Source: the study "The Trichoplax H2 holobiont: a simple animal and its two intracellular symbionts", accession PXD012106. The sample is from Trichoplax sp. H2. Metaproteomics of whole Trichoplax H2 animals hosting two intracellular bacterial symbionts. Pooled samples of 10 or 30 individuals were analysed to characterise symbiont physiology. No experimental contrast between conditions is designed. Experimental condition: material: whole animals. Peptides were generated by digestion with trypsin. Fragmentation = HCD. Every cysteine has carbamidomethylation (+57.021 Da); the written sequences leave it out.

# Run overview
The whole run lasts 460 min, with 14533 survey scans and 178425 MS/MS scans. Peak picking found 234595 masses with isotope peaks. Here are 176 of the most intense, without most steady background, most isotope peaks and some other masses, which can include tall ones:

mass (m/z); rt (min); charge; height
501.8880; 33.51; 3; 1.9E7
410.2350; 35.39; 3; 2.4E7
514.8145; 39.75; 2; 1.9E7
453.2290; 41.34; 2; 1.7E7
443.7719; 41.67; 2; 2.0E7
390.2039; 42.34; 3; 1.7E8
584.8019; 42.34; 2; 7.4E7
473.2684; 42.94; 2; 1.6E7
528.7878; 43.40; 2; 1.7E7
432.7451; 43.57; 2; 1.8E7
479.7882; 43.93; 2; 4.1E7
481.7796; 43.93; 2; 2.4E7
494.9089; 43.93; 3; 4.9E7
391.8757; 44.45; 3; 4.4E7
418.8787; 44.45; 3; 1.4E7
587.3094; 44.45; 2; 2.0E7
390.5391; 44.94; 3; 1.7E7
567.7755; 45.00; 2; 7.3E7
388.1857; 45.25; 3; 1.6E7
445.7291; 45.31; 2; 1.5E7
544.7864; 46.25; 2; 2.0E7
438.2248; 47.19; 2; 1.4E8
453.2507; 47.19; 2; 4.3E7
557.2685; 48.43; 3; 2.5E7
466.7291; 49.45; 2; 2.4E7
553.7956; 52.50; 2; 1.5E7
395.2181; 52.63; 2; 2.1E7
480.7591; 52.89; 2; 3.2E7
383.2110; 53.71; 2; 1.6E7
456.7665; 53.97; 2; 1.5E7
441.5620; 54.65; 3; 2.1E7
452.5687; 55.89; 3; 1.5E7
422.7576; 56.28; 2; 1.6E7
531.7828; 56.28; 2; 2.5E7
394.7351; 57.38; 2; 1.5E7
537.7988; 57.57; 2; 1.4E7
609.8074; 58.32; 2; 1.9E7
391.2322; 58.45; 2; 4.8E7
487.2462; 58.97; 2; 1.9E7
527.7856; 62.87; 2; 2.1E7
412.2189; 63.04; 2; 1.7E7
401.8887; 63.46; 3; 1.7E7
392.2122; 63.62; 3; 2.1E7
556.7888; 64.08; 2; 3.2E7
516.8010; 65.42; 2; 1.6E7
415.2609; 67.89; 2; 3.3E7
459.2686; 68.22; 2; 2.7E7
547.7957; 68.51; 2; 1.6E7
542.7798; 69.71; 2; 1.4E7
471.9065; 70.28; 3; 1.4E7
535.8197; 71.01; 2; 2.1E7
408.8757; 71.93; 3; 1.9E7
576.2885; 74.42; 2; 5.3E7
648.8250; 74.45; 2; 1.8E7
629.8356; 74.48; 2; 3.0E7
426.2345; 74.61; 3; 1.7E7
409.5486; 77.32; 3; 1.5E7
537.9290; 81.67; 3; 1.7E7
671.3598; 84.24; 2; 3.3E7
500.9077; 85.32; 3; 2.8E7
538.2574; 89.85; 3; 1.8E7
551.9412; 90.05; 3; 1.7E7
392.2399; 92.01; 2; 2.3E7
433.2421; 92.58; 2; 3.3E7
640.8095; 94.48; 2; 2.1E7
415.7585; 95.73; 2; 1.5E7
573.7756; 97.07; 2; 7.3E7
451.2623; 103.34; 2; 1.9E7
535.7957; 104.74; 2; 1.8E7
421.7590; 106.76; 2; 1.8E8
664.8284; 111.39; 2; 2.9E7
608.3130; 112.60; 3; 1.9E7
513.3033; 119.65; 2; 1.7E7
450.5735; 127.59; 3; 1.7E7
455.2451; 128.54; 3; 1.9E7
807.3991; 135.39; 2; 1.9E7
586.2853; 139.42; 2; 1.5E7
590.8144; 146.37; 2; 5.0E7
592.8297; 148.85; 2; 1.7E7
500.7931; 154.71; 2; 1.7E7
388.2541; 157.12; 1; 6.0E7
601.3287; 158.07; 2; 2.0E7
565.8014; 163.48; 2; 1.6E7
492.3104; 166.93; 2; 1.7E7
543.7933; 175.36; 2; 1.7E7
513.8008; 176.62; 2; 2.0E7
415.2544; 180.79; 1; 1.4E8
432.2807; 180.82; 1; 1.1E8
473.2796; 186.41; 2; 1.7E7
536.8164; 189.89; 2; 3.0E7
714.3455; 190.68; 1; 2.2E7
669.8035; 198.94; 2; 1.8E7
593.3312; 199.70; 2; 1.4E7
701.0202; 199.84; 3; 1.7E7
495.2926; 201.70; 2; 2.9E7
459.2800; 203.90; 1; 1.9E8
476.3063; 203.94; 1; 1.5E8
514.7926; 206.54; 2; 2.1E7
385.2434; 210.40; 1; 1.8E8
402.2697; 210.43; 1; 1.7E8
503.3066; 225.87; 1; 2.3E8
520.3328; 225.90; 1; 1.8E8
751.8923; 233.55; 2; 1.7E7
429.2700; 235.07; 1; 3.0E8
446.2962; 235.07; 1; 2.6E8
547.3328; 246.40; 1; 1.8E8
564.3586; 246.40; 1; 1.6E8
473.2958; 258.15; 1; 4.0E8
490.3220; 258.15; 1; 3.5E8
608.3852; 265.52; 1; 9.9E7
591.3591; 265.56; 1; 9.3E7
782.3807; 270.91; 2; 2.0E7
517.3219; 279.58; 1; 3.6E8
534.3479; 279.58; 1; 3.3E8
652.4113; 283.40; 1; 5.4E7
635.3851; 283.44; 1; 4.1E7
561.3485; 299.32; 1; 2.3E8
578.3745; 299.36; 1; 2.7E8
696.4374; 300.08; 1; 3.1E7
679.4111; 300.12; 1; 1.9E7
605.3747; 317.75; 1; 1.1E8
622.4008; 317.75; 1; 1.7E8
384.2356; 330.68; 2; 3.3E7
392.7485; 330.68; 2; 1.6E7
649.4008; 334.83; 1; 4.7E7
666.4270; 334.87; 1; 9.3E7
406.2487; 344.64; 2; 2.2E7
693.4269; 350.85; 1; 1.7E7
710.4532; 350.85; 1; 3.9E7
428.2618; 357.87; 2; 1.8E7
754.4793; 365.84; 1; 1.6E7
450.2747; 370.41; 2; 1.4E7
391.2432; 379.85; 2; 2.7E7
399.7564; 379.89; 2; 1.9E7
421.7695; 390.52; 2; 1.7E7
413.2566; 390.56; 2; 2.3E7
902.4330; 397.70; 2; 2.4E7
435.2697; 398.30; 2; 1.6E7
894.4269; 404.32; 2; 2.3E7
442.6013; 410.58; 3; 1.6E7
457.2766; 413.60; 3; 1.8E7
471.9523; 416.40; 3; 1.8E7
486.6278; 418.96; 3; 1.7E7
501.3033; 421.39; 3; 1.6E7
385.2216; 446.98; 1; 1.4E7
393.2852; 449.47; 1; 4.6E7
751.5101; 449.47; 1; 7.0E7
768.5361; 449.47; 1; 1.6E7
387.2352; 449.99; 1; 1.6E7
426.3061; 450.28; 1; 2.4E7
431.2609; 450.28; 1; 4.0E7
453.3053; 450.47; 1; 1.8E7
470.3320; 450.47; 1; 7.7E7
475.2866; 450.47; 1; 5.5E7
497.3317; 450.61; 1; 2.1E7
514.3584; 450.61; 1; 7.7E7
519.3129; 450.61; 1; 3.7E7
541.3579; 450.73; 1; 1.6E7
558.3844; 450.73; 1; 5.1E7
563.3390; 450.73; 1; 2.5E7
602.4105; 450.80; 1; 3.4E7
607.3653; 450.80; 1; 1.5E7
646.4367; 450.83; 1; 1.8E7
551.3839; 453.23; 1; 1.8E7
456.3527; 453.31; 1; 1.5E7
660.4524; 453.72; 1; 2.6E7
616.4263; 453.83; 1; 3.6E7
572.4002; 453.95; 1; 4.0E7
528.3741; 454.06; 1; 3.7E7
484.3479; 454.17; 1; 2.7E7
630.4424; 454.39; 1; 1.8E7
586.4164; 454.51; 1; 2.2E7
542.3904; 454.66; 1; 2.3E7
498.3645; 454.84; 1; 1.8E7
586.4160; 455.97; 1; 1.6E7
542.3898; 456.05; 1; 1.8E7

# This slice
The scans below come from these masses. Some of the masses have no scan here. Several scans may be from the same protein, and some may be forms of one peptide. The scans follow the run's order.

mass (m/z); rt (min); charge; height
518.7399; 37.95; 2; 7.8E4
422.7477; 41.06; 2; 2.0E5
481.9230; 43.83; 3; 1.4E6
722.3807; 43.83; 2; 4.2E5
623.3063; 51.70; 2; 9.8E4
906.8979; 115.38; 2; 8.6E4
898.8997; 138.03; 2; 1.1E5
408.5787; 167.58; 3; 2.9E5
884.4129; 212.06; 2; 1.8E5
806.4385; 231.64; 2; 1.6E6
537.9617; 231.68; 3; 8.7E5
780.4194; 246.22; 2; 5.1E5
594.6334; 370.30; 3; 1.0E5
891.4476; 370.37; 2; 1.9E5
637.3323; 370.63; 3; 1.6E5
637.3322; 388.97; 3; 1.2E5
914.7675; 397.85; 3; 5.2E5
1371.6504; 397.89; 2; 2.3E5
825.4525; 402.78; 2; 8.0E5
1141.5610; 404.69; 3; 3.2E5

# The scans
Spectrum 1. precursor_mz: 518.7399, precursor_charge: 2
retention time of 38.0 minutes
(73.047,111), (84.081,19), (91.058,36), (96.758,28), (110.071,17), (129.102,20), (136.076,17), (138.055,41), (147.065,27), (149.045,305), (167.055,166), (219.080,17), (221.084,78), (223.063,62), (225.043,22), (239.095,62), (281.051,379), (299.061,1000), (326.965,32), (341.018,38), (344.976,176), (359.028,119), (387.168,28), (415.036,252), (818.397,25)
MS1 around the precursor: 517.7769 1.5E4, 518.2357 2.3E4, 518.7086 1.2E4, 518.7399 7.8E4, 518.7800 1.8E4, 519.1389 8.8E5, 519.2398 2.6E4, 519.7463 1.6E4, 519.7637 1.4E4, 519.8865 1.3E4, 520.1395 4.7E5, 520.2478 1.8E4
Top hit: AM(ox)AAEAEATR
Confidence: 0.60
Competing matches: something unlisted (confidence 0.40)
Protein: Band 7 domain-containing protein (TRIADDRAFT_63487, B3RKW0, Trichoplax adhaerens), if the peptide is right
Ion assignments: {"818.397": "y8", "219.080": "b2"}

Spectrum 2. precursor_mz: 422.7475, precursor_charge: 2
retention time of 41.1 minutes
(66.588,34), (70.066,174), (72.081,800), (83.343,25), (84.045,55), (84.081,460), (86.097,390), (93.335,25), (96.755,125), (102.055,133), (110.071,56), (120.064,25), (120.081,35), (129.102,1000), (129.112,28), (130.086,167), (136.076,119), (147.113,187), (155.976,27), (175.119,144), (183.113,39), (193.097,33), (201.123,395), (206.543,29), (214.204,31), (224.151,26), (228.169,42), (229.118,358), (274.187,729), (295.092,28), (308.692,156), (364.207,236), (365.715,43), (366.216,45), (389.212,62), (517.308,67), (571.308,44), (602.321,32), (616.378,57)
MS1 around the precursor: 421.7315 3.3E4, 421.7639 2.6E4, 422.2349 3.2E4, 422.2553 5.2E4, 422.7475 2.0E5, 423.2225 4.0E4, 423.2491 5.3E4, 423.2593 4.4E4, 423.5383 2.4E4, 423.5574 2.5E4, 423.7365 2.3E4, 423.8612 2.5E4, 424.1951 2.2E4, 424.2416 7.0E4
Top hit: VEVKDVR
Confidence: 0.98
Protein: Band 7 domain-containing protein (TRIADDRAFT_63487, B3RKW0, Trichoplax adhaerens)
Ion assignments: {"72.081": "Imm-V", "274.187": "y2", "84.081": "Imm-K-NH3", "201.123": "a2", "229.118": "b2", "364.207": "y6-H2O 2+", "308.692": "y5 2+", "175.119": "y1", "102.055": "Imm-E", "517.308": "y4", "389.212": "y3", "616.378": "y5", "84.045": "Imm-E-H2O", "571.308": "b5", "228.169": "internal-VK", "129.112": "Imm-R"}

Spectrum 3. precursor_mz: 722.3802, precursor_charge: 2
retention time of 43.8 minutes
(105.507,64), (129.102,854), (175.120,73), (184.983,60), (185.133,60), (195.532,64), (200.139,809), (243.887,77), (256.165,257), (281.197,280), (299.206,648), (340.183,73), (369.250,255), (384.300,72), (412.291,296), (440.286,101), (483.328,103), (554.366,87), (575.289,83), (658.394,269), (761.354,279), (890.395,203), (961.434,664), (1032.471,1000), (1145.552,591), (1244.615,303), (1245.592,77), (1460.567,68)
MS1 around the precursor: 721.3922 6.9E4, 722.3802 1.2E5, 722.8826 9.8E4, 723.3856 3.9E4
Top hit: AKVIAAEGEQNASR
Confidence: 0.99
Protein: Band 7 domain-containing protein (TRIADDRAFT_63487, B3RKW0, Trichoplax adhaerens)
Ion assignments: {"1032.471": "y10", "200.139": "b2", "961.434": "y9", "299.206": "b3", "1145.552": "y11", "1244.615": "y12", "412.291": "b4", "281.197": "b3-H2O", "761.354": "y7", "256.165": "internal-IAA", "890.395": "y8", "483.328": "b5", "554.366": "b6", "575.289": "y5", "175.120": "y1", "384.300": "a4"}

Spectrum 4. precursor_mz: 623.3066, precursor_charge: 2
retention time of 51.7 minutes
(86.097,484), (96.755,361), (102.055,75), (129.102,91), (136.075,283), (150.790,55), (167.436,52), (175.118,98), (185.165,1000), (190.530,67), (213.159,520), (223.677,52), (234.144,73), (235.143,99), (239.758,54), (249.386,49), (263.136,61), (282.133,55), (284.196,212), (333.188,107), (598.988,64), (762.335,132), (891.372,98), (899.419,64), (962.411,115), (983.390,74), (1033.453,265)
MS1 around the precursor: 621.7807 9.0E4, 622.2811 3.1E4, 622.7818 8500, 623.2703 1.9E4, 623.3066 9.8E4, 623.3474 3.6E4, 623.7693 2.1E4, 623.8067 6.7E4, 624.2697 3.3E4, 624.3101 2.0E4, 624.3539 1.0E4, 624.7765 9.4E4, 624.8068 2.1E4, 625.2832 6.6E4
Top hit: VIAAEGEQN(deam)ASR
Confidence: 0.90
Competing matches: VIAAEGEQ(deam)NASR (confidence 0.05)
Protein: Band 7 domain-containing protein (TRIADDRAFT_63487, B3RKW0, Trichoplax adhaerens)
Ion assignments (top candidate): {"185.165": "a2", "213.159": "b2", "86.097": "Imm-L/I", "1033.453": "y10", "284.196": "b3", "762.335": "y7", "962.411": "y9", "333.188": "y3", "175.118": "y1", "891.372": "y8", "102.055": "Imm-E"}

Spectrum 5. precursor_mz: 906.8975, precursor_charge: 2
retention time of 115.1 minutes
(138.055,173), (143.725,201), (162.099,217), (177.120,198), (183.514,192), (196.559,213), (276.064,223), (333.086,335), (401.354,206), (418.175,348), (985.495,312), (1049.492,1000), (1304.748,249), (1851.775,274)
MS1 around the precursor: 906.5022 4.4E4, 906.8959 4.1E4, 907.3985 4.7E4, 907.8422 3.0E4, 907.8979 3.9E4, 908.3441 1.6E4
Top hit: GFMGNEQPSQDQTM(ox)VK
Confidence: 0.60
Competing matches: something unlisted (confidence 0.40)
Protein: Band 7 domain-containing protein (TRIADDRAFT_63487, B3RKW0, Trichoplax adhaerens), if the peptide is right
Ion assignments: {"1049.492": "y9", "985.495": "y9-CH4SO"}

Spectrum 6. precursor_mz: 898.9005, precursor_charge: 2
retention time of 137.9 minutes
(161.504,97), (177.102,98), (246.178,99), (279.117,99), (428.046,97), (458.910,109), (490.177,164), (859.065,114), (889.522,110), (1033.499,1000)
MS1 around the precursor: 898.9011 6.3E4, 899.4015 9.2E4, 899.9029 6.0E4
Top hit: GFMGNEQPSQDQTMVK
Confidence: 0.60
Competing matches: something unlisted (confidence 0.40)
Protein: Band 7 domain-containing protein (TRIADDRAFT_63487, B3RKW0, Trichoplax adhaerens), if the peptide is right
Ion assignments: {"1033.499": "y9", "490.177": "b5-NH3", "279.117": "internal-FM", "246.178": "y2", "177.102": "a2"}

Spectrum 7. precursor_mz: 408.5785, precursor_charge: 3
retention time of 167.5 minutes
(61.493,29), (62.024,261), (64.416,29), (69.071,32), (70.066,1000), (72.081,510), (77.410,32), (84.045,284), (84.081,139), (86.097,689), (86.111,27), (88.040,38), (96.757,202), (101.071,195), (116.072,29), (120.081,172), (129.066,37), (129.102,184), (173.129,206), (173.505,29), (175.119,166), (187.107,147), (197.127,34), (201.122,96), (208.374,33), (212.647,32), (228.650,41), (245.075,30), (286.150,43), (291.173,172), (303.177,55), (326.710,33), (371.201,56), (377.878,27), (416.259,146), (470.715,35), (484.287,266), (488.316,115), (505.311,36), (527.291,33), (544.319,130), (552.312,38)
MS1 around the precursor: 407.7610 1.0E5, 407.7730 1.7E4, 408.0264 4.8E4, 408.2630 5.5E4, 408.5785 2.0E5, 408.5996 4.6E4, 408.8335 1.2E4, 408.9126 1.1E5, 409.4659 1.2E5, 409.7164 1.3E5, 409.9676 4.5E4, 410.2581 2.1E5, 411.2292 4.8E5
Top hit: DVRLPVQLQR
Confidence: 0.99
Protein: Band 7 domain-containing protein (TRIADDRAFT_63487, B3RKW0, Trichoplax adhaerens)
Ion assignments: {"70.066": "Imm-P", "86.097": "Imm-L/I", "72.081": "Imm-V", "84.045": "Imm-Q-NH3", "484.287": "b4", "101.071": "Imm-Q", "291.173": "b5 2+", "175.119": "y1", "187.107": "a2", "416.259": "y3", "544.319": "y4", "371.201": "b3", "303.177": "y2", "286.150": "y2-NH3", "88.040": "a1", "505.311": "y8 2+", "197.127": "internal-PV", "527.291": "y4-NH3"}

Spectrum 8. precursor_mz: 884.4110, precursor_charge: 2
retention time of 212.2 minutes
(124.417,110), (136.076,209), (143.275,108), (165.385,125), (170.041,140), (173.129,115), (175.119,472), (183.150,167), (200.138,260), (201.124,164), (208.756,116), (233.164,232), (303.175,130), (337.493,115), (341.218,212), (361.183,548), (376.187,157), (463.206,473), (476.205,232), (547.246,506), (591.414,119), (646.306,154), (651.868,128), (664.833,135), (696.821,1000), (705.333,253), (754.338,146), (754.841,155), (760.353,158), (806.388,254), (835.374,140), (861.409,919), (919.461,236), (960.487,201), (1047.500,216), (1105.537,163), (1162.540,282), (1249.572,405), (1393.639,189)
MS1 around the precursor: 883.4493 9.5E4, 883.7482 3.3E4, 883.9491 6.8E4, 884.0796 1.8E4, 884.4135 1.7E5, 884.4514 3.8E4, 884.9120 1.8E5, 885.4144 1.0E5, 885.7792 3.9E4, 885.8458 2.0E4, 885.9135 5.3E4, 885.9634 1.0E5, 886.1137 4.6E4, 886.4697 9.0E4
Top hit: IFDPTM(ox)SVTNVADADR
Confidence: 0.99
Protein: Band 7 domain-containing protein (TRIADDRAFT_63487, B3RKW0, Trichoplax adhaerens)
Ion assignments: {"696.821": "y13 2+", "861.409": "y8", "361.183": "y3", "547.246": "y5", "175.119": "y1", "476.205": "y4", "233.164": "a2", "1047.500": "y10", "960.487": "y9", "201.124": "internal-VT", "760.353": "y7", "376.187": "b3", "754.841": "y14 2+ isotope", "646.306": "y6", "754.338": "y14 2+", "173.129": "internal-VT-CO"}

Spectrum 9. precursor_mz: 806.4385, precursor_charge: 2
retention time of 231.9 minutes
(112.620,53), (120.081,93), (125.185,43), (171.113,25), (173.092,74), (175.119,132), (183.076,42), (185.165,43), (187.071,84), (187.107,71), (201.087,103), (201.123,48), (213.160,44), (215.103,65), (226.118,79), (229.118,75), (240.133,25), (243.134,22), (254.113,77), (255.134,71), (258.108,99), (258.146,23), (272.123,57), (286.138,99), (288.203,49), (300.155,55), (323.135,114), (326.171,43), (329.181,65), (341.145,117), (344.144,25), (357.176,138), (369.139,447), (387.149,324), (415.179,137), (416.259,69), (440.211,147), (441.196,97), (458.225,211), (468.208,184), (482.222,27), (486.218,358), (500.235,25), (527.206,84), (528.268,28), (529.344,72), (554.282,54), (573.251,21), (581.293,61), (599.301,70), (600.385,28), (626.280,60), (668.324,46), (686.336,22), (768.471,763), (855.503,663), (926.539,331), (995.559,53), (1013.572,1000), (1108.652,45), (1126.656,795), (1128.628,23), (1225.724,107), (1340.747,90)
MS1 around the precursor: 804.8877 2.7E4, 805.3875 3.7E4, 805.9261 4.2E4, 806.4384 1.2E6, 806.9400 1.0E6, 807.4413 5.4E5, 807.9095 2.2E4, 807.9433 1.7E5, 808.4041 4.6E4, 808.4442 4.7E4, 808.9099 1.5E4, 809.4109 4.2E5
Top hit: EAADVISASPAALQLR
Confidence: 0.99
Protein: Band 7 domain-containing protein (TRIADDRAFT_63487, B3RKW0, Trichoplax adhaerens)
Ion assignments: {"1013.572": "y10", "1126.656": "y11", "768.471": "y7", "855.503": "y8", "369.139": "b4-H2O", "486.218": "b5", "926.539": "y9", "387.149": "b4", "458.225": "a5", "468.208": "b5-H2O", "357.176": "internal-AADV", "175.119": "y1", "1225.724": "y12", "201.087": "b2", "258.108": "internal-AAD", "286.138": "internal-ADV", "1340.747": "y13", "187.071": "internal-AD", "254.113": "b3-H2O", "173.092": "a2", "529.344": "y4", "187.107": "internal-DV-CO", "599.301": "b6", "416.259": "y3", "215.103": "internal-DV", "581.293": "b6-H2O", "272.123": "b3", "995.559": "y10-H2O", "288.203": "y2", "201.123": "internal-IS", "668.324": "b7-H2O", "1108.652": "y11-H2O", "213.160": "internal-VI", "185.165": "internal-VI-CO", "183.076": "b2-H2O", "600.385": "y5", "240.133": "internal-PAA", "686.336": "b7"}

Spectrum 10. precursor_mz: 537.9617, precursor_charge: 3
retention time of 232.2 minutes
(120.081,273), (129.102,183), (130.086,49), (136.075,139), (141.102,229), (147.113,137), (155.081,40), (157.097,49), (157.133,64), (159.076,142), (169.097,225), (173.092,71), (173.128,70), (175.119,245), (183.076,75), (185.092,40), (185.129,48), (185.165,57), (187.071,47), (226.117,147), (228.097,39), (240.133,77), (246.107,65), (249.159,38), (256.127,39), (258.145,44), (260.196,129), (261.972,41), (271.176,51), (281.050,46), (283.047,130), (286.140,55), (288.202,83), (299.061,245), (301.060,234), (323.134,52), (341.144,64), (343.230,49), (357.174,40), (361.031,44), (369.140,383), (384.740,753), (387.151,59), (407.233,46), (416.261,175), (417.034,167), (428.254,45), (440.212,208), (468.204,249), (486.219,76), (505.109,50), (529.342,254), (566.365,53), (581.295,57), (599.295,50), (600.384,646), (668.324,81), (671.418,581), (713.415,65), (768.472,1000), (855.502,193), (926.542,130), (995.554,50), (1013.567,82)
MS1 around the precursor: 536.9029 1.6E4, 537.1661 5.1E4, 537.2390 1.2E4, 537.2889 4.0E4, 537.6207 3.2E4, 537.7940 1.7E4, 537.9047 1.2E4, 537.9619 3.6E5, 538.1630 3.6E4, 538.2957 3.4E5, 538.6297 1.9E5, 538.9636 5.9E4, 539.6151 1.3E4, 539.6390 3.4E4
The same neutral mass as scan 9, in a different charge state and at about the same time. Recurring here: that scan's y2, y3, y4, y5, y7, y8, y9 and y10.
Top hit: EAADVISASPAALQLR
Confidence: 0.99
Protein: Band 7 domain-containing protein (TRIADDRAFT_63487, B3RKW0, Trichoplax adhaerens)
Ion assignments: {"768.472": "y7", "384.740": "y7 2+", "600.384": "y5", "671.418": "y6", "369.140": "b4-H2O", "529.342": "y4", "468.204": "b5-H2O", "175.119": "y1", "141.102": "internal-PA-CO", "169.097": "internal-PA", "855.502": "y8", "416.261": "y3", "159.076": "internal-SA", "926.542": "y9", "288.202": "y2", "1013.567": "y10", "668.324": "b7-H2O", "240.133": "internal-PAA", "486.219": "b5", "183.076": "b2-H2O", "173.092": "a2", "246.107": "internal-SAS", "157.133": "internal-AL-CO", "387.151": "b4", "581.295": "b6-H2O", "286.140": "internal-ADV", "271.176": "y2-NH3", "599.295": "b6", "995.554": "y10-H2O", "157.097": "internal-SP-CO", "185.129": "internal-AL", "187.071": "internal-AD", "428.254": "y8 2+", "185.092": "internal-SP", "357.174": "internal-AADV", "256.127": "internal-ASP", "228.097": "internal-SAS-H2O"}

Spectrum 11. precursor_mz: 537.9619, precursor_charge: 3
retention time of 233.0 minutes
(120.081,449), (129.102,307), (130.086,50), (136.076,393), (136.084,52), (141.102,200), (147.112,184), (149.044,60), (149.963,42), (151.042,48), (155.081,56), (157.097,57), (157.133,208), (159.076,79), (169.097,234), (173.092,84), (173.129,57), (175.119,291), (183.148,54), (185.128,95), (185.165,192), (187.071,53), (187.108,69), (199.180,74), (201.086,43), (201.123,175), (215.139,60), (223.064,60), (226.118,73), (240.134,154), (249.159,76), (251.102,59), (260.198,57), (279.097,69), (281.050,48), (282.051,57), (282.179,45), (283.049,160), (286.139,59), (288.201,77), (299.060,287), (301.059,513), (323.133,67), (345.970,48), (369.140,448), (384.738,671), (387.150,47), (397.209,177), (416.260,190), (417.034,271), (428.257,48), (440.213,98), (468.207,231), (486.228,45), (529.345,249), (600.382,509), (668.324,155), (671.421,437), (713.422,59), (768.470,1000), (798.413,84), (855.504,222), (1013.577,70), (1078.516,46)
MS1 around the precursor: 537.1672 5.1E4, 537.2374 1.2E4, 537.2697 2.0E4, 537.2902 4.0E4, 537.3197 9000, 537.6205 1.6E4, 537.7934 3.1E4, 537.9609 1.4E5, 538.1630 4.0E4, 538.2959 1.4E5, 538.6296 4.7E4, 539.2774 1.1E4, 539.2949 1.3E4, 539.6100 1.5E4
Same precursor as scan 10. Shared peaks include scan 10's y4, y5, y6, y7, y7 2+, y8, y8 2+ and y10.
Top hit: EAADVISASPAALQLR
Confidence: 0.99
Protein: Band 7 domain-containing protein (TRIADDRAFT_63487, B3RKW0, Trichoplax adhaerens)
Ion assignments: {"768.470": "y7", "384.738": "y7 2+", "600.382": "y5", "369.140": "b4-H2O", "671.421": "y6", "175.119": "y1", "529.345": "y4", "169.097": "internal-PA", "468.207": "b5-H2O", "855.504": "y8", "157.133": "internal-AL-CO", "141.102": "internal-PA-CO", "416.260": "y3", "201.123": "internal-IS", "668.324": "b7-H2O", "240.134": "internal-PAA", "185.128": "internal-AL", "173.092": "a2", "159.076": "internal-SA", "288.201": "y2", "1013.577": "y10", "286.139": "internal-ADV", "173.129": "internal-IS-CO", "187.071": "internal-AD", "428.257": "y8 2+", "387.150": "b4", "201.086": "b2"}

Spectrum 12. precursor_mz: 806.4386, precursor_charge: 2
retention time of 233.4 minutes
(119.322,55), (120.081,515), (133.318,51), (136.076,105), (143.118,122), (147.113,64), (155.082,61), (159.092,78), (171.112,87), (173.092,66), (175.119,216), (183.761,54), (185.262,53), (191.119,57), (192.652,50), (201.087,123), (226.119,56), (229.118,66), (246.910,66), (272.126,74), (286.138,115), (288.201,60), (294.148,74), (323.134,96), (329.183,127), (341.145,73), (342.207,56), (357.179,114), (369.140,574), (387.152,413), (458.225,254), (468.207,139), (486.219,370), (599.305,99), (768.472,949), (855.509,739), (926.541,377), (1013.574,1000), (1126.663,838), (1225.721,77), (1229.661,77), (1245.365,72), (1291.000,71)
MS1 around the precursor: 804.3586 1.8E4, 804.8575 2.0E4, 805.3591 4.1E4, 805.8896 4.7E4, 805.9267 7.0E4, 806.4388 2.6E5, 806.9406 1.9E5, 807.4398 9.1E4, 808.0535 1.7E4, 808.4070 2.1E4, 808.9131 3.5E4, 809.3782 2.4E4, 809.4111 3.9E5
Same precursor as scan 9, but 2 min later. Recurring here: scan 9's y1, y2, y7, y8, y9, y10, y11 and y12.
Top hit: EAADVISASPAALQLR
Confidence: 0.99
Protein: Band 7 domain-containing protein (TRIADDRAFT_63487, B3RKW0, Trichoplax adhaerens)
Ion assignments: {"1013.574": "y10", "768.472": "y7", "1126.663": "y11", "855.509": "y8", "369.140": "b4-H2O", "387.152": "b4", "926.541": "y9", "486.219": "b5", "458.225": "a5", "175.119": "y1", "468.207": "b5-H2O", "201.087": "b2", "286.138": "internal-ADV", "357.179": "internal-AADV", "599.305": "b6", "1225.721": "y12", "272.126": "b3", "173.092": "a2", "288.201": "y2"}

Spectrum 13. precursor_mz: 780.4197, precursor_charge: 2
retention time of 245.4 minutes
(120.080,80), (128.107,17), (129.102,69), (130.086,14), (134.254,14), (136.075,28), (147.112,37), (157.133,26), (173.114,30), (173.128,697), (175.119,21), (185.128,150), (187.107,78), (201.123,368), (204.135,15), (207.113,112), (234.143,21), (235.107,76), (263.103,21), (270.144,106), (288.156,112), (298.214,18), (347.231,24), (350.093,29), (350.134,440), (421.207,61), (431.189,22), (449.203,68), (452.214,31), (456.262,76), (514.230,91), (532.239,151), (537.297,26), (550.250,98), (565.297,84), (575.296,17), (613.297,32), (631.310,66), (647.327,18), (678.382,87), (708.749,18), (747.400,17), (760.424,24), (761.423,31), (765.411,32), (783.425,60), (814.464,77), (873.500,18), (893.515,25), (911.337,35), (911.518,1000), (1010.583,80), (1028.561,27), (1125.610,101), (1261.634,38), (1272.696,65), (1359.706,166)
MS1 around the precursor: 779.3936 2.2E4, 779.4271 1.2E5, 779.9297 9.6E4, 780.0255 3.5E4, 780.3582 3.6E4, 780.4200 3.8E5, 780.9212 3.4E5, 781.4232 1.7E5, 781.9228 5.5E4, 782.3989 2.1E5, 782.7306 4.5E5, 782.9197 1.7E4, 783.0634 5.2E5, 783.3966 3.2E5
Top hit: TVSFDVPPQEILSK
Confidence: 0.99
Protein: Band 7 domain-containing protein (TRIADDRAFT_63487, B3RKW0, Trichoplax adhaerens)
Ion assignments: {"911.518": "y8", "173.128": "a2", "350.134": "internal-SFD", "201.123": "b2", "1359.706": "y12", "532.239": "b5-H2O", "207.113": "internal-SF-CO", "288.156": "b3", "270.144": "b3-H2O", "1125.610": "y10", "550.250": "b5", "678.382": "internal-PPQEIL", "565.297": "internal-PPQEI", "120.080": "Imm-F", "1010.583": "y9", "187.107": "internal-VS", "814.464": "y7", "456.262": "y8 2+", "235.107": "internal-SF", "129.102": "y1-H2O", "449.203": "internal-VSFD", "631.310": "b6-H2O", "1272.696": "y11", "147.112": "y1", "452.214": "internal-PPQE", "893.515": "y8-H2O", "347.231": "y3", "263.103": "internal-FD", "234.143": "y2", "130.086": "y1-NH3"}

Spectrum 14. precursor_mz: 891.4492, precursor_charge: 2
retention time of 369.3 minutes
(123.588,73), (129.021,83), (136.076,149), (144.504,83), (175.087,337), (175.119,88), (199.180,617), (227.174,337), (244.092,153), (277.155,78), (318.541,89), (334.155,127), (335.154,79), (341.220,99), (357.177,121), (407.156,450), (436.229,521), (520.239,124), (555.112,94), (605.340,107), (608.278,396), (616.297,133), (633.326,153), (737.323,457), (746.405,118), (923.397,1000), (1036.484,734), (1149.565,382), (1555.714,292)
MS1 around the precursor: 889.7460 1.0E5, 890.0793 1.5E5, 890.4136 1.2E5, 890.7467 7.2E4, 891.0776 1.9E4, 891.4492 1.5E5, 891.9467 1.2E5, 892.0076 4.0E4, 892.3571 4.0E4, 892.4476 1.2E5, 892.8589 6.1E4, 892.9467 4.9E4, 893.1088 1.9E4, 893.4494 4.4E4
Top hit: LINEYLLWEGDFGGR
Confidence: 0.99
Protein: Elongation factor 1-gamma (TRIADDRAFT_63207, B3RJK0, Trichoplax adhaerens)
Ion assignments: {"923.397": "y8", "1036.484": "y9", "199.180": "a2", "436.229": "y4", "737.323": "y7", "407.156": "internal-NEY", "608.278": "y6", "1149.565": "y10", "227.174": "b2", "1555.714": "y13", "244.092": "internal-NE", "633.326": "b5", "136.076": "Imm-Y", "616.297": "b5-NH3", "520.239": "internal-INEY", "357.177": "internal-INE", "746.405": "b6", "341.220": "b3", "175.119": "y1", "277.155": "internal-YL"}

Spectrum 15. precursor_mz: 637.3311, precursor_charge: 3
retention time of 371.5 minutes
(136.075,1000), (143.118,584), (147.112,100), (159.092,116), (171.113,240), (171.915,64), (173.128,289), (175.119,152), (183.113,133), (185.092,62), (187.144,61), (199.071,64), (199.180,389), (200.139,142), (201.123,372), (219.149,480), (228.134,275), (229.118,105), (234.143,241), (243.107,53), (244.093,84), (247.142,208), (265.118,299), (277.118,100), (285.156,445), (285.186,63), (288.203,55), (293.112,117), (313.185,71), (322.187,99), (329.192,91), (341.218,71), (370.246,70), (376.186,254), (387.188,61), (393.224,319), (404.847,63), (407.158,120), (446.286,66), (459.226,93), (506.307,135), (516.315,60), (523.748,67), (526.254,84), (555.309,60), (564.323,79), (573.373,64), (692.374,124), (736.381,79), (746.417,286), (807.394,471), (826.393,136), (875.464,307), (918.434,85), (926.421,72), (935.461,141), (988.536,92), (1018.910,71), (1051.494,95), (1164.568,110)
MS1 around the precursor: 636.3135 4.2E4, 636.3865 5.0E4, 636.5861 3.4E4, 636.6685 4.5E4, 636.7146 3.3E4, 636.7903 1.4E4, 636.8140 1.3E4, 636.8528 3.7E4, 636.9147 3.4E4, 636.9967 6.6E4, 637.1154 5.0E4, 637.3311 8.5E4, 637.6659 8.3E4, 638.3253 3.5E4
Against scan 14, the neutral mass is about 128.09 Da heavier. Recurring here: scan 14's b3 and b6. Moved by the same mass: that scan's y4 to 564.323 (y5 here), y6 to 736.381 (y7 here), y8 to 1051.494 (y9 here), y9 to 1164.568 (y10 here).
Top hit: LINEYLLWEGDFGGRK
Confidence: 0.90
Protein: Elongation factor 1-gamma (TRIADDRAFT_63207, B3RJK0, Trichoplax adhaerens)
Ion assignments: {"136.075": "Imm-Y", "199.180": "a2", "746.417": "b6", "407.158": "internal-NEY", "159.092": "Imm-W", "1164.568": "y10", "147.112": "y1", "1051.494": "y9", "526.254": "y9 2+", "736.381": "y7", "564.323": "y5", "341.218": "b3"}

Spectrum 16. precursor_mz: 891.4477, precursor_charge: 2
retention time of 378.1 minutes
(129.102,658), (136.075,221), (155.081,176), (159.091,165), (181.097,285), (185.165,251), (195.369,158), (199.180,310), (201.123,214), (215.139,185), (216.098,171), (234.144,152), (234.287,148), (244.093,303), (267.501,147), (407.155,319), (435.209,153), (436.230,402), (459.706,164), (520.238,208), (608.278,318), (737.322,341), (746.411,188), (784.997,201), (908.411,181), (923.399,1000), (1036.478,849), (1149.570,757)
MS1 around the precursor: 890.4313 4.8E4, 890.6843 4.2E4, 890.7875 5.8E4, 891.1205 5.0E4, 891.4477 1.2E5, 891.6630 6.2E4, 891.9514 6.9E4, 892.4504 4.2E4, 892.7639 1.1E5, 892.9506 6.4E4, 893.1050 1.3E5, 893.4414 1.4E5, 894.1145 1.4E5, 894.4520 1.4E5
Same precursor as scan 14, but 9 min later. The peaks in common include scan 14's b6, y4, y6, y7, y8, y9 and y10.
Top hit: LINEYLLWEGDFGGR
Confidence: 0.90
Protein: Elongation factor 1-gamma (TRIADDRAFT_63207, B3RJK0, Trichoplax adhaerens)
Ion assignments: {"923.399": "y8", "1036.478": "y9", "1149.570": "y10", "436.230": "y4", "737.322": "y7", "407.155": "internal-NEY", "608.278": "y6", "199.180": "a2", "244.093": "internal-NE", "136.075": "Imm-Y", "520.238": "internal-INEY", "746.411": "b6", "216.098": "internal-NE-CO", "159.091": "Imm-W"}

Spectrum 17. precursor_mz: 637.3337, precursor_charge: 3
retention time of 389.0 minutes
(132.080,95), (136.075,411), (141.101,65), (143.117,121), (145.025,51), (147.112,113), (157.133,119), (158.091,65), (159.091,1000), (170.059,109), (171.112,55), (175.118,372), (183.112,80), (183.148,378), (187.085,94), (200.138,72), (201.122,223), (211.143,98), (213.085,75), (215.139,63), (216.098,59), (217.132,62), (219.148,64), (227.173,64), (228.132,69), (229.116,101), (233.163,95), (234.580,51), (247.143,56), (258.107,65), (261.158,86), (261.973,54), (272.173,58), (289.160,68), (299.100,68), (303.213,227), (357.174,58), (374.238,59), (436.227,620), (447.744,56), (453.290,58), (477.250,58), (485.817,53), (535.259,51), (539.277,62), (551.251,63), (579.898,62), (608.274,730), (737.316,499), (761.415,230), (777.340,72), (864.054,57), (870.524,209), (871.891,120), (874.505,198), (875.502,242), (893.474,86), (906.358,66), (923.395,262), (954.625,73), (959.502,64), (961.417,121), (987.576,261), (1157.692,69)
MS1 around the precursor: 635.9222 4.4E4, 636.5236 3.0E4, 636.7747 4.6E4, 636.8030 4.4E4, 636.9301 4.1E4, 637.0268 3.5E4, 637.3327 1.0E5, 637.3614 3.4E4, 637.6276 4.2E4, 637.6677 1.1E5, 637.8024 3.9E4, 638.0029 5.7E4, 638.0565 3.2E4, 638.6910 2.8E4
Compared with scan 14, the neutral mass is about 128.10 Da heavier. Recurring here: scan 14's y1, y4, y6, y7 and y8. Shifted by that mass: scan 14's b5 to 761.415 (b6 here), b6 to 874.505 (b7 here).
Top hit: KLINEYLLWEGDFGGR
Confidence: 0.99
Protein: Elongation factor 1-gamma (TRIADDRAFT_63207, B3RJK0, Trichoplax adhaerens)
Ion assignments: {"159.091": "Imm-W", "608.274": "y6", "436.227": "y4", "737.316": "y7", "136.075": "Imm-Y", "175.118": "y1", "923.395": "y8", "987.576": "b8", "761.415": "b6", "874.505": "b7", "200.138": "internal-IN-CO", "228.132": "internal-IN", "289.160": "y3", "158.091": "y1-NH3", "227.173": "internal-LI", "551.251": "y5", "357.174": "internal-INE"}

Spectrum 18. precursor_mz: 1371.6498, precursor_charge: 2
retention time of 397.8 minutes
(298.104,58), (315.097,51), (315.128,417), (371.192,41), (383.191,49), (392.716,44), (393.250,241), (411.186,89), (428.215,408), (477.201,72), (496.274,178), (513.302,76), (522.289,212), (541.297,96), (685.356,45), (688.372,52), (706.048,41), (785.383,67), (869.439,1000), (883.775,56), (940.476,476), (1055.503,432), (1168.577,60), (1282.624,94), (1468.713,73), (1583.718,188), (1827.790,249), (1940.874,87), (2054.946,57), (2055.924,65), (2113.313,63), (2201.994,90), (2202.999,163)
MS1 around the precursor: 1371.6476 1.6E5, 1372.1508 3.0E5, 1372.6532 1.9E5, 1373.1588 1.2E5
Top hit: GQELIFNLDEDWNIDAPSYEFVK
Confidence: 0.99
Protein: Elongation factor 1-gamma (TRIADDRAFT_63207, B3RJK0, Trichoplax adhaerens)
Ion assignments: {"869.439": "y7", "940.476": "y8", "1055.503": "y9", "315.128": "b3", "428.215": "b4", "1827.790": "y15", "393.250": "y3", "522.289": "y4", "1583.718": "y13", "2202.999": "b19-H2O", "541.297": "b5", "1282.624": "y11", "2201.994": "y18", "411.186": "b4-NH3", "1940.874": "y16", "513.302": "a5", "1468.713": "y12", "477.201": "internal-PSYE", "785.383": "b7-NH3", "1168.577": "y10", "298.104": "b3-NH3", "2054.946": "y17", "688.372": "b6", "685.356": "y5", "371.192": "internal-QEL"}

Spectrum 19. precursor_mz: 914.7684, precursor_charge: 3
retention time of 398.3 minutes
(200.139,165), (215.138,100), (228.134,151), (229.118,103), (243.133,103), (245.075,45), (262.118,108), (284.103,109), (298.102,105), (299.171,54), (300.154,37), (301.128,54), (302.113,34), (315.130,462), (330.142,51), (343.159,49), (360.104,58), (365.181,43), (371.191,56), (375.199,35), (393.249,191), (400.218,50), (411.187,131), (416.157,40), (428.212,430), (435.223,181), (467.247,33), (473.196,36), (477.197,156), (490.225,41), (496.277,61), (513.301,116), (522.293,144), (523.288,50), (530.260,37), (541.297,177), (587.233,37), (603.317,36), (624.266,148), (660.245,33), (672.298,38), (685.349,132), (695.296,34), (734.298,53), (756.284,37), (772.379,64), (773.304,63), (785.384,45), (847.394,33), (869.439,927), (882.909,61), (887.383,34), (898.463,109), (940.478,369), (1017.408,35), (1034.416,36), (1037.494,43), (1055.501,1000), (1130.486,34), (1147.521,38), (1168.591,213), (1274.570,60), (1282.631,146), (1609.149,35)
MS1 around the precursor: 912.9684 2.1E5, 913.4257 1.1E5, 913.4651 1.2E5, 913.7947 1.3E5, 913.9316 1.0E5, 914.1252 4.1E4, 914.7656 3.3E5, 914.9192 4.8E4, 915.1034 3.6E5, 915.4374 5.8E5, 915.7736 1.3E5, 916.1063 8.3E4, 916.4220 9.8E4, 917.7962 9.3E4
Same neutral mass as scan 18, at another charge and at about the same time. The peaks in common include scan 18's y3, y4, y5, y7, y8, y9, y10 and y11.
Top hit: GQELIFNLDEDWNIDAPSYEFVK
Confidence: 0.99
Protein: Elongation factor 1-gamma (TRIADDRAFT_63207, B3RJK0, Trichoplax adhaerens)
Ion assignments: {"1055.501": "y9", "869.439": "y7", "315.130": "b3", "428.212": "b4", "940.478": "y8", "1168.591": "y10", "393.249": "y3", "435.223": "y7 2+", "541.297": "b5", "200.139": "internal-NL-CO", "477.197": "internal-PSYE", "228.134": "internal-NL", "624.266": "internal-PSYEF", "1282.631": "y11", "522.293": "y4", "685.349": "y5", "411.187": "b4-NH3", "513.301": "a5", "898.463": "b8-NH3", "262.118": "internal-FN", "298.102": "b3-NH3", "243.133": "internal-EL", "229.118": "internal-LD", "215.138": "internal-EL-CO", "772.379": "y6", "360.104": "internal-DED", "371.191": "internal-QEL", "301.128": "internal-WN", "400.218": "a4", "523.288": "b5-H2O", "343.159": "internal-NLD", "785.384": "b7-NH3", "245.075": "internal-DE", "1037.494": "y9-H2O", "490.225": "internal-FNLD", "416.157": "internal-DWN", "300.154": "internal-IDA", "375.199": "internal-IFN", "302.113": "internal-DW"}

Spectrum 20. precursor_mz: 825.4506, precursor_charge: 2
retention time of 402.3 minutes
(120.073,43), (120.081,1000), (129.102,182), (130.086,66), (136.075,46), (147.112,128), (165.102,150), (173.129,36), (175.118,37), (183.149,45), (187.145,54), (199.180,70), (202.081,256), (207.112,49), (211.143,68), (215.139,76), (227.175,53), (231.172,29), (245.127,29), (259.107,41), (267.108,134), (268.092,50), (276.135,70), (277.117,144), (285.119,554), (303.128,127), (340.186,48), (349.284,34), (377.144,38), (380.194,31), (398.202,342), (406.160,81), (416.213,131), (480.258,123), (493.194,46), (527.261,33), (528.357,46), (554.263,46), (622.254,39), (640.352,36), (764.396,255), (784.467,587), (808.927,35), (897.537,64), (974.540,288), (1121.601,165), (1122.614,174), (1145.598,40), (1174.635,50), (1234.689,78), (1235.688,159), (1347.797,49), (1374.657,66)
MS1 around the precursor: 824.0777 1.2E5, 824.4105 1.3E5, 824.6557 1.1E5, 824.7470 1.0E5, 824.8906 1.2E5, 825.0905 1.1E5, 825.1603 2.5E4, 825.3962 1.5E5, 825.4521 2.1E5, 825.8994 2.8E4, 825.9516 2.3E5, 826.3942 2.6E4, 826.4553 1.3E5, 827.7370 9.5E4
Top hit: NSTIIFPLPIEFMK
Confidence: 0.99
Protein: Band 7 domain-containing protein (TRIADDRAFT_63487, B3RKW0, Trichoplax adhaerens)
Ion assignments: {"120.081": "Imm-F", "285.119": "b3-H2O", "398.202": "b4-H2O", "974.540": "y8", "202.081": "b2", "764.396": "y6", "129.102": "y1-H2O", "1122.614": "y9 isotope", "1121.601": "y9", "277.117": "internal-EF", "416.213": "b4", "147.112": "y1", "303.128": "b3", "1234.689": "y10", "215.139": "internal-TI", "199.180": "internal-II-CO", "211.143": "internal-PL", "130.086": "y1-NH3", "187.145": "internal-TI-CO", "227.175": "internal-II", "340.186": "internal-PIE", "554.263": "y4", "183.149": "internal-PL-CO", "259.107": "internal-EF-H2O", "245.127": "internal-FP"}

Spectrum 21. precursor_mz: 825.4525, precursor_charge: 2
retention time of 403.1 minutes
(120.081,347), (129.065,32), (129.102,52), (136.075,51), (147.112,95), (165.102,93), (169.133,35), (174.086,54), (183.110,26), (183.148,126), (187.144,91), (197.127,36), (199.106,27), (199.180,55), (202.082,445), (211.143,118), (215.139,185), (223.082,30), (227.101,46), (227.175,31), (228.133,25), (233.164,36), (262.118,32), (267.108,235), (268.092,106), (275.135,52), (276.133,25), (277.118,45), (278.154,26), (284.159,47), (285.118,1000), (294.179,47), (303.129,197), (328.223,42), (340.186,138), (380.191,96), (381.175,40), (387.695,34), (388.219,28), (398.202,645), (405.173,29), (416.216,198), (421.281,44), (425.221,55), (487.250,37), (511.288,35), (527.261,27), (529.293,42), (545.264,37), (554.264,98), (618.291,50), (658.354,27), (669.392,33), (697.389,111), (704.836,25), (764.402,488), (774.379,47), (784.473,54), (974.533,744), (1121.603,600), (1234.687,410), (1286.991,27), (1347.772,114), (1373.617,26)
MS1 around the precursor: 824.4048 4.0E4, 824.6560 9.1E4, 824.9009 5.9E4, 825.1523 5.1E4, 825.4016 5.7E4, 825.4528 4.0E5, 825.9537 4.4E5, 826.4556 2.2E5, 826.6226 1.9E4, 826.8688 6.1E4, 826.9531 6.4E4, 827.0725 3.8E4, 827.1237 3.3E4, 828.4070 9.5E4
Same precursor as scan 20. The peaks in common include scan 20's b3, b4, y1, y4, y6, y8, y9 and y10.
Top hit: NSTIIFPLPIEFMK
Confidence: 0.99
Protein: Band 7 domain-containing protein (TRIADDRAFT_63487, B3RKW0, Trichoplax adhaerens)
Ion assignments: {"285.118": "b3-H2O", "974.533": "y8", "398.202": "b4-H2O", "1121.603": "y9", "764.402": "y6", "202.082": "b2", "1234.687": "y10", "120.081": "Imm-F", "416.216": "b4", "303.129": "b3", "215.139": "internal-TI", "340.186": "internal-PIE", "183.148": "internal-PL-CO", "211.143": "internal-PL", "1347.772": "y11", "697.389": "internal-PLPIEF", "554.264": "y4", "147.112": "y1", "187.144": "internal-TI-CO", "199.180": "internal-II-CO", "425.221": "y3", "174.086": "a2", "275.135": "a3", "129.102": "y1-H2O", "618.291": "internal-PIEFM", "277.118": "internal-EF", "421.281": "internal-PLPI", "328.223": "internal-TII", "529.293": "b5", "487.250": "internal-PIEF", "197.127": "internal-TI-H2O", "511.288": "b5-H2O", "227.175": "internal-II", "388.219": "a4", "658.354": "b6-H2O", "278.154": "y2"}

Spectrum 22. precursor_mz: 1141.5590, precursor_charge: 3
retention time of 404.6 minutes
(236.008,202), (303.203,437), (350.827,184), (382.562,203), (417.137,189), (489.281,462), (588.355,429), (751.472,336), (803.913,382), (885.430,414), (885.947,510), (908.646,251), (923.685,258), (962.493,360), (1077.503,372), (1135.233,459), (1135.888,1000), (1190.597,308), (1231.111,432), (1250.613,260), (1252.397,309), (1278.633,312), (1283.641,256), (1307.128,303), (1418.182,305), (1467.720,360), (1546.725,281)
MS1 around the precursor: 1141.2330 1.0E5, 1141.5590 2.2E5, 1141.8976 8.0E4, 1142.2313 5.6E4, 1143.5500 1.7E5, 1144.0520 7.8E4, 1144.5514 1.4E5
Top hit: NLTEVLADREQISHYMQTTLDSATDVWGVK selected as M+2
Confidence: 0.45
Competing matches: NLTEVLADREQISHYMQ(deam)TTLDSATDVWGVK selected as M+1 (confidence 0.45); something unlisted (confidence 0.10)
Protein: Band 7 domain-containing protein (TRIADDRAFT_63487, B3RKW0, Trichoplax adhaerens)
Ion assignments (top candidate): {"489.281": "y4", "1135.233": "precursor-NH3 3+", "303.203": "y3", "588.355": "y5", "885.430": "b15 2+", "803.913": "b14 2+", "1077.503": "y10", "962.493": "y9", "1190.597": "y11", "1546.725": "y27 2+"}

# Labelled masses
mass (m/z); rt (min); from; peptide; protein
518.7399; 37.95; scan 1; AM(ox)AAEAEATR (uncertain); Band 7 domain-containing protein (B3RKW0), if the peptide is right
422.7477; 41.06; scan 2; VEVKDVR; Band 7 domain-containing protein (B3RKW0)
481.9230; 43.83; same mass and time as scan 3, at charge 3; AKVIAAEGEQNASR; Band 7 domain-containing protein (B3RKW0)
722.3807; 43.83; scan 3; AKVIAAEGEQNASR; Band 7 domain-containing protein (B3RKW0)
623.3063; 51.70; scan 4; VIAAEGEQN(deam)ASR (site uncertain); Band 7 domain-containing protein (B3RKW0)
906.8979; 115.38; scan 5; GFMGNEQPSQDQTM(ox)VK (uncertain); Band 7 domain-containing protein (B3RKW0), if the peptide is right
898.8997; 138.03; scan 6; GFMGNEQPSQDQTMVK (uncertain); Band 7 domain-containing protein (B3RKW0), if the peptide is right
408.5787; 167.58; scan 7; DVRLPVQLQR; Band 7 domain-containing protein (B3RKW0)
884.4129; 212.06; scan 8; IFDPTM(ox)SVTNVADADR; Band 7 domain-containing protein (B3RKW0)
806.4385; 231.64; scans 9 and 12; EAADVISASPAALQLR; Band 7 domain-containing protein (B3RKW0)
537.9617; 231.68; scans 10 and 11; EAADVISASPAALQLR; Band 7 domain-containing protein (B3RKW0)
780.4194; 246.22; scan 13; TVSFDVPPQEILSK; Band 7 domain-containing protein (B3RKW0)
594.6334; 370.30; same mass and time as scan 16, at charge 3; LINEYLLWEGDFGGR; Elongation factor 1-gamma (B3RJK0)
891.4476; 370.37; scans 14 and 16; LINEYLLWEGDFGGR; Elongation factor 1-gamma (B3RJK0)
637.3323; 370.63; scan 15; LINEYLLWEGDFGGRK; Elongation factor 1-gamma (B3RJK0)
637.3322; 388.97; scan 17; KLINEYLLWEGDFGGR; Elongation factor 1-gamma (B3RJK0)
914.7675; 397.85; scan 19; GQELIFNLDEDWNIDAPSYEFVK; Elongation factor 1-gamma (B3RJK0)
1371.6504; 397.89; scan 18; GQELIFNLDEDWNIDAPSYEFVK; Elongation factor 1-gamma (B3RJK0)
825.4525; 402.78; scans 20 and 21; NSTIIFPLPIEFMK; Band 7 domain-containing protein (B3RKW0)
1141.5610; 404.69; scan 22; NLTEVLADREQISHYMQTTLDSATDVWGVK selected as M+2 (uncertain); Band 7 domain-containing protein (B3RKW0)

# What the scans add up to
- Scans 2, 3, 4, 7, 8, 9, 10, 11, 12, 13, 20, 21 and 22: 9 peptides of Band 7 domain-containing protein (TRIADDRAFT_63487, B3RKW0, Trichoplax adhaerens). These scans cover residues 102-115, 130-145, 163-192, 196-209, 223-236, 240-255 and 268-281 of its 304 residues. Scans 1, 5 and 6 may belong here too.
- Scans 14, 15, 16, 17, 18 and 19: 4 peptides of Elongation factor 1-gamma (TRIADDRAFT_63207, B3RJK0, Trichoplax adhaerens). These scans cover residues 390-412 and 422-438 of its 446 residues.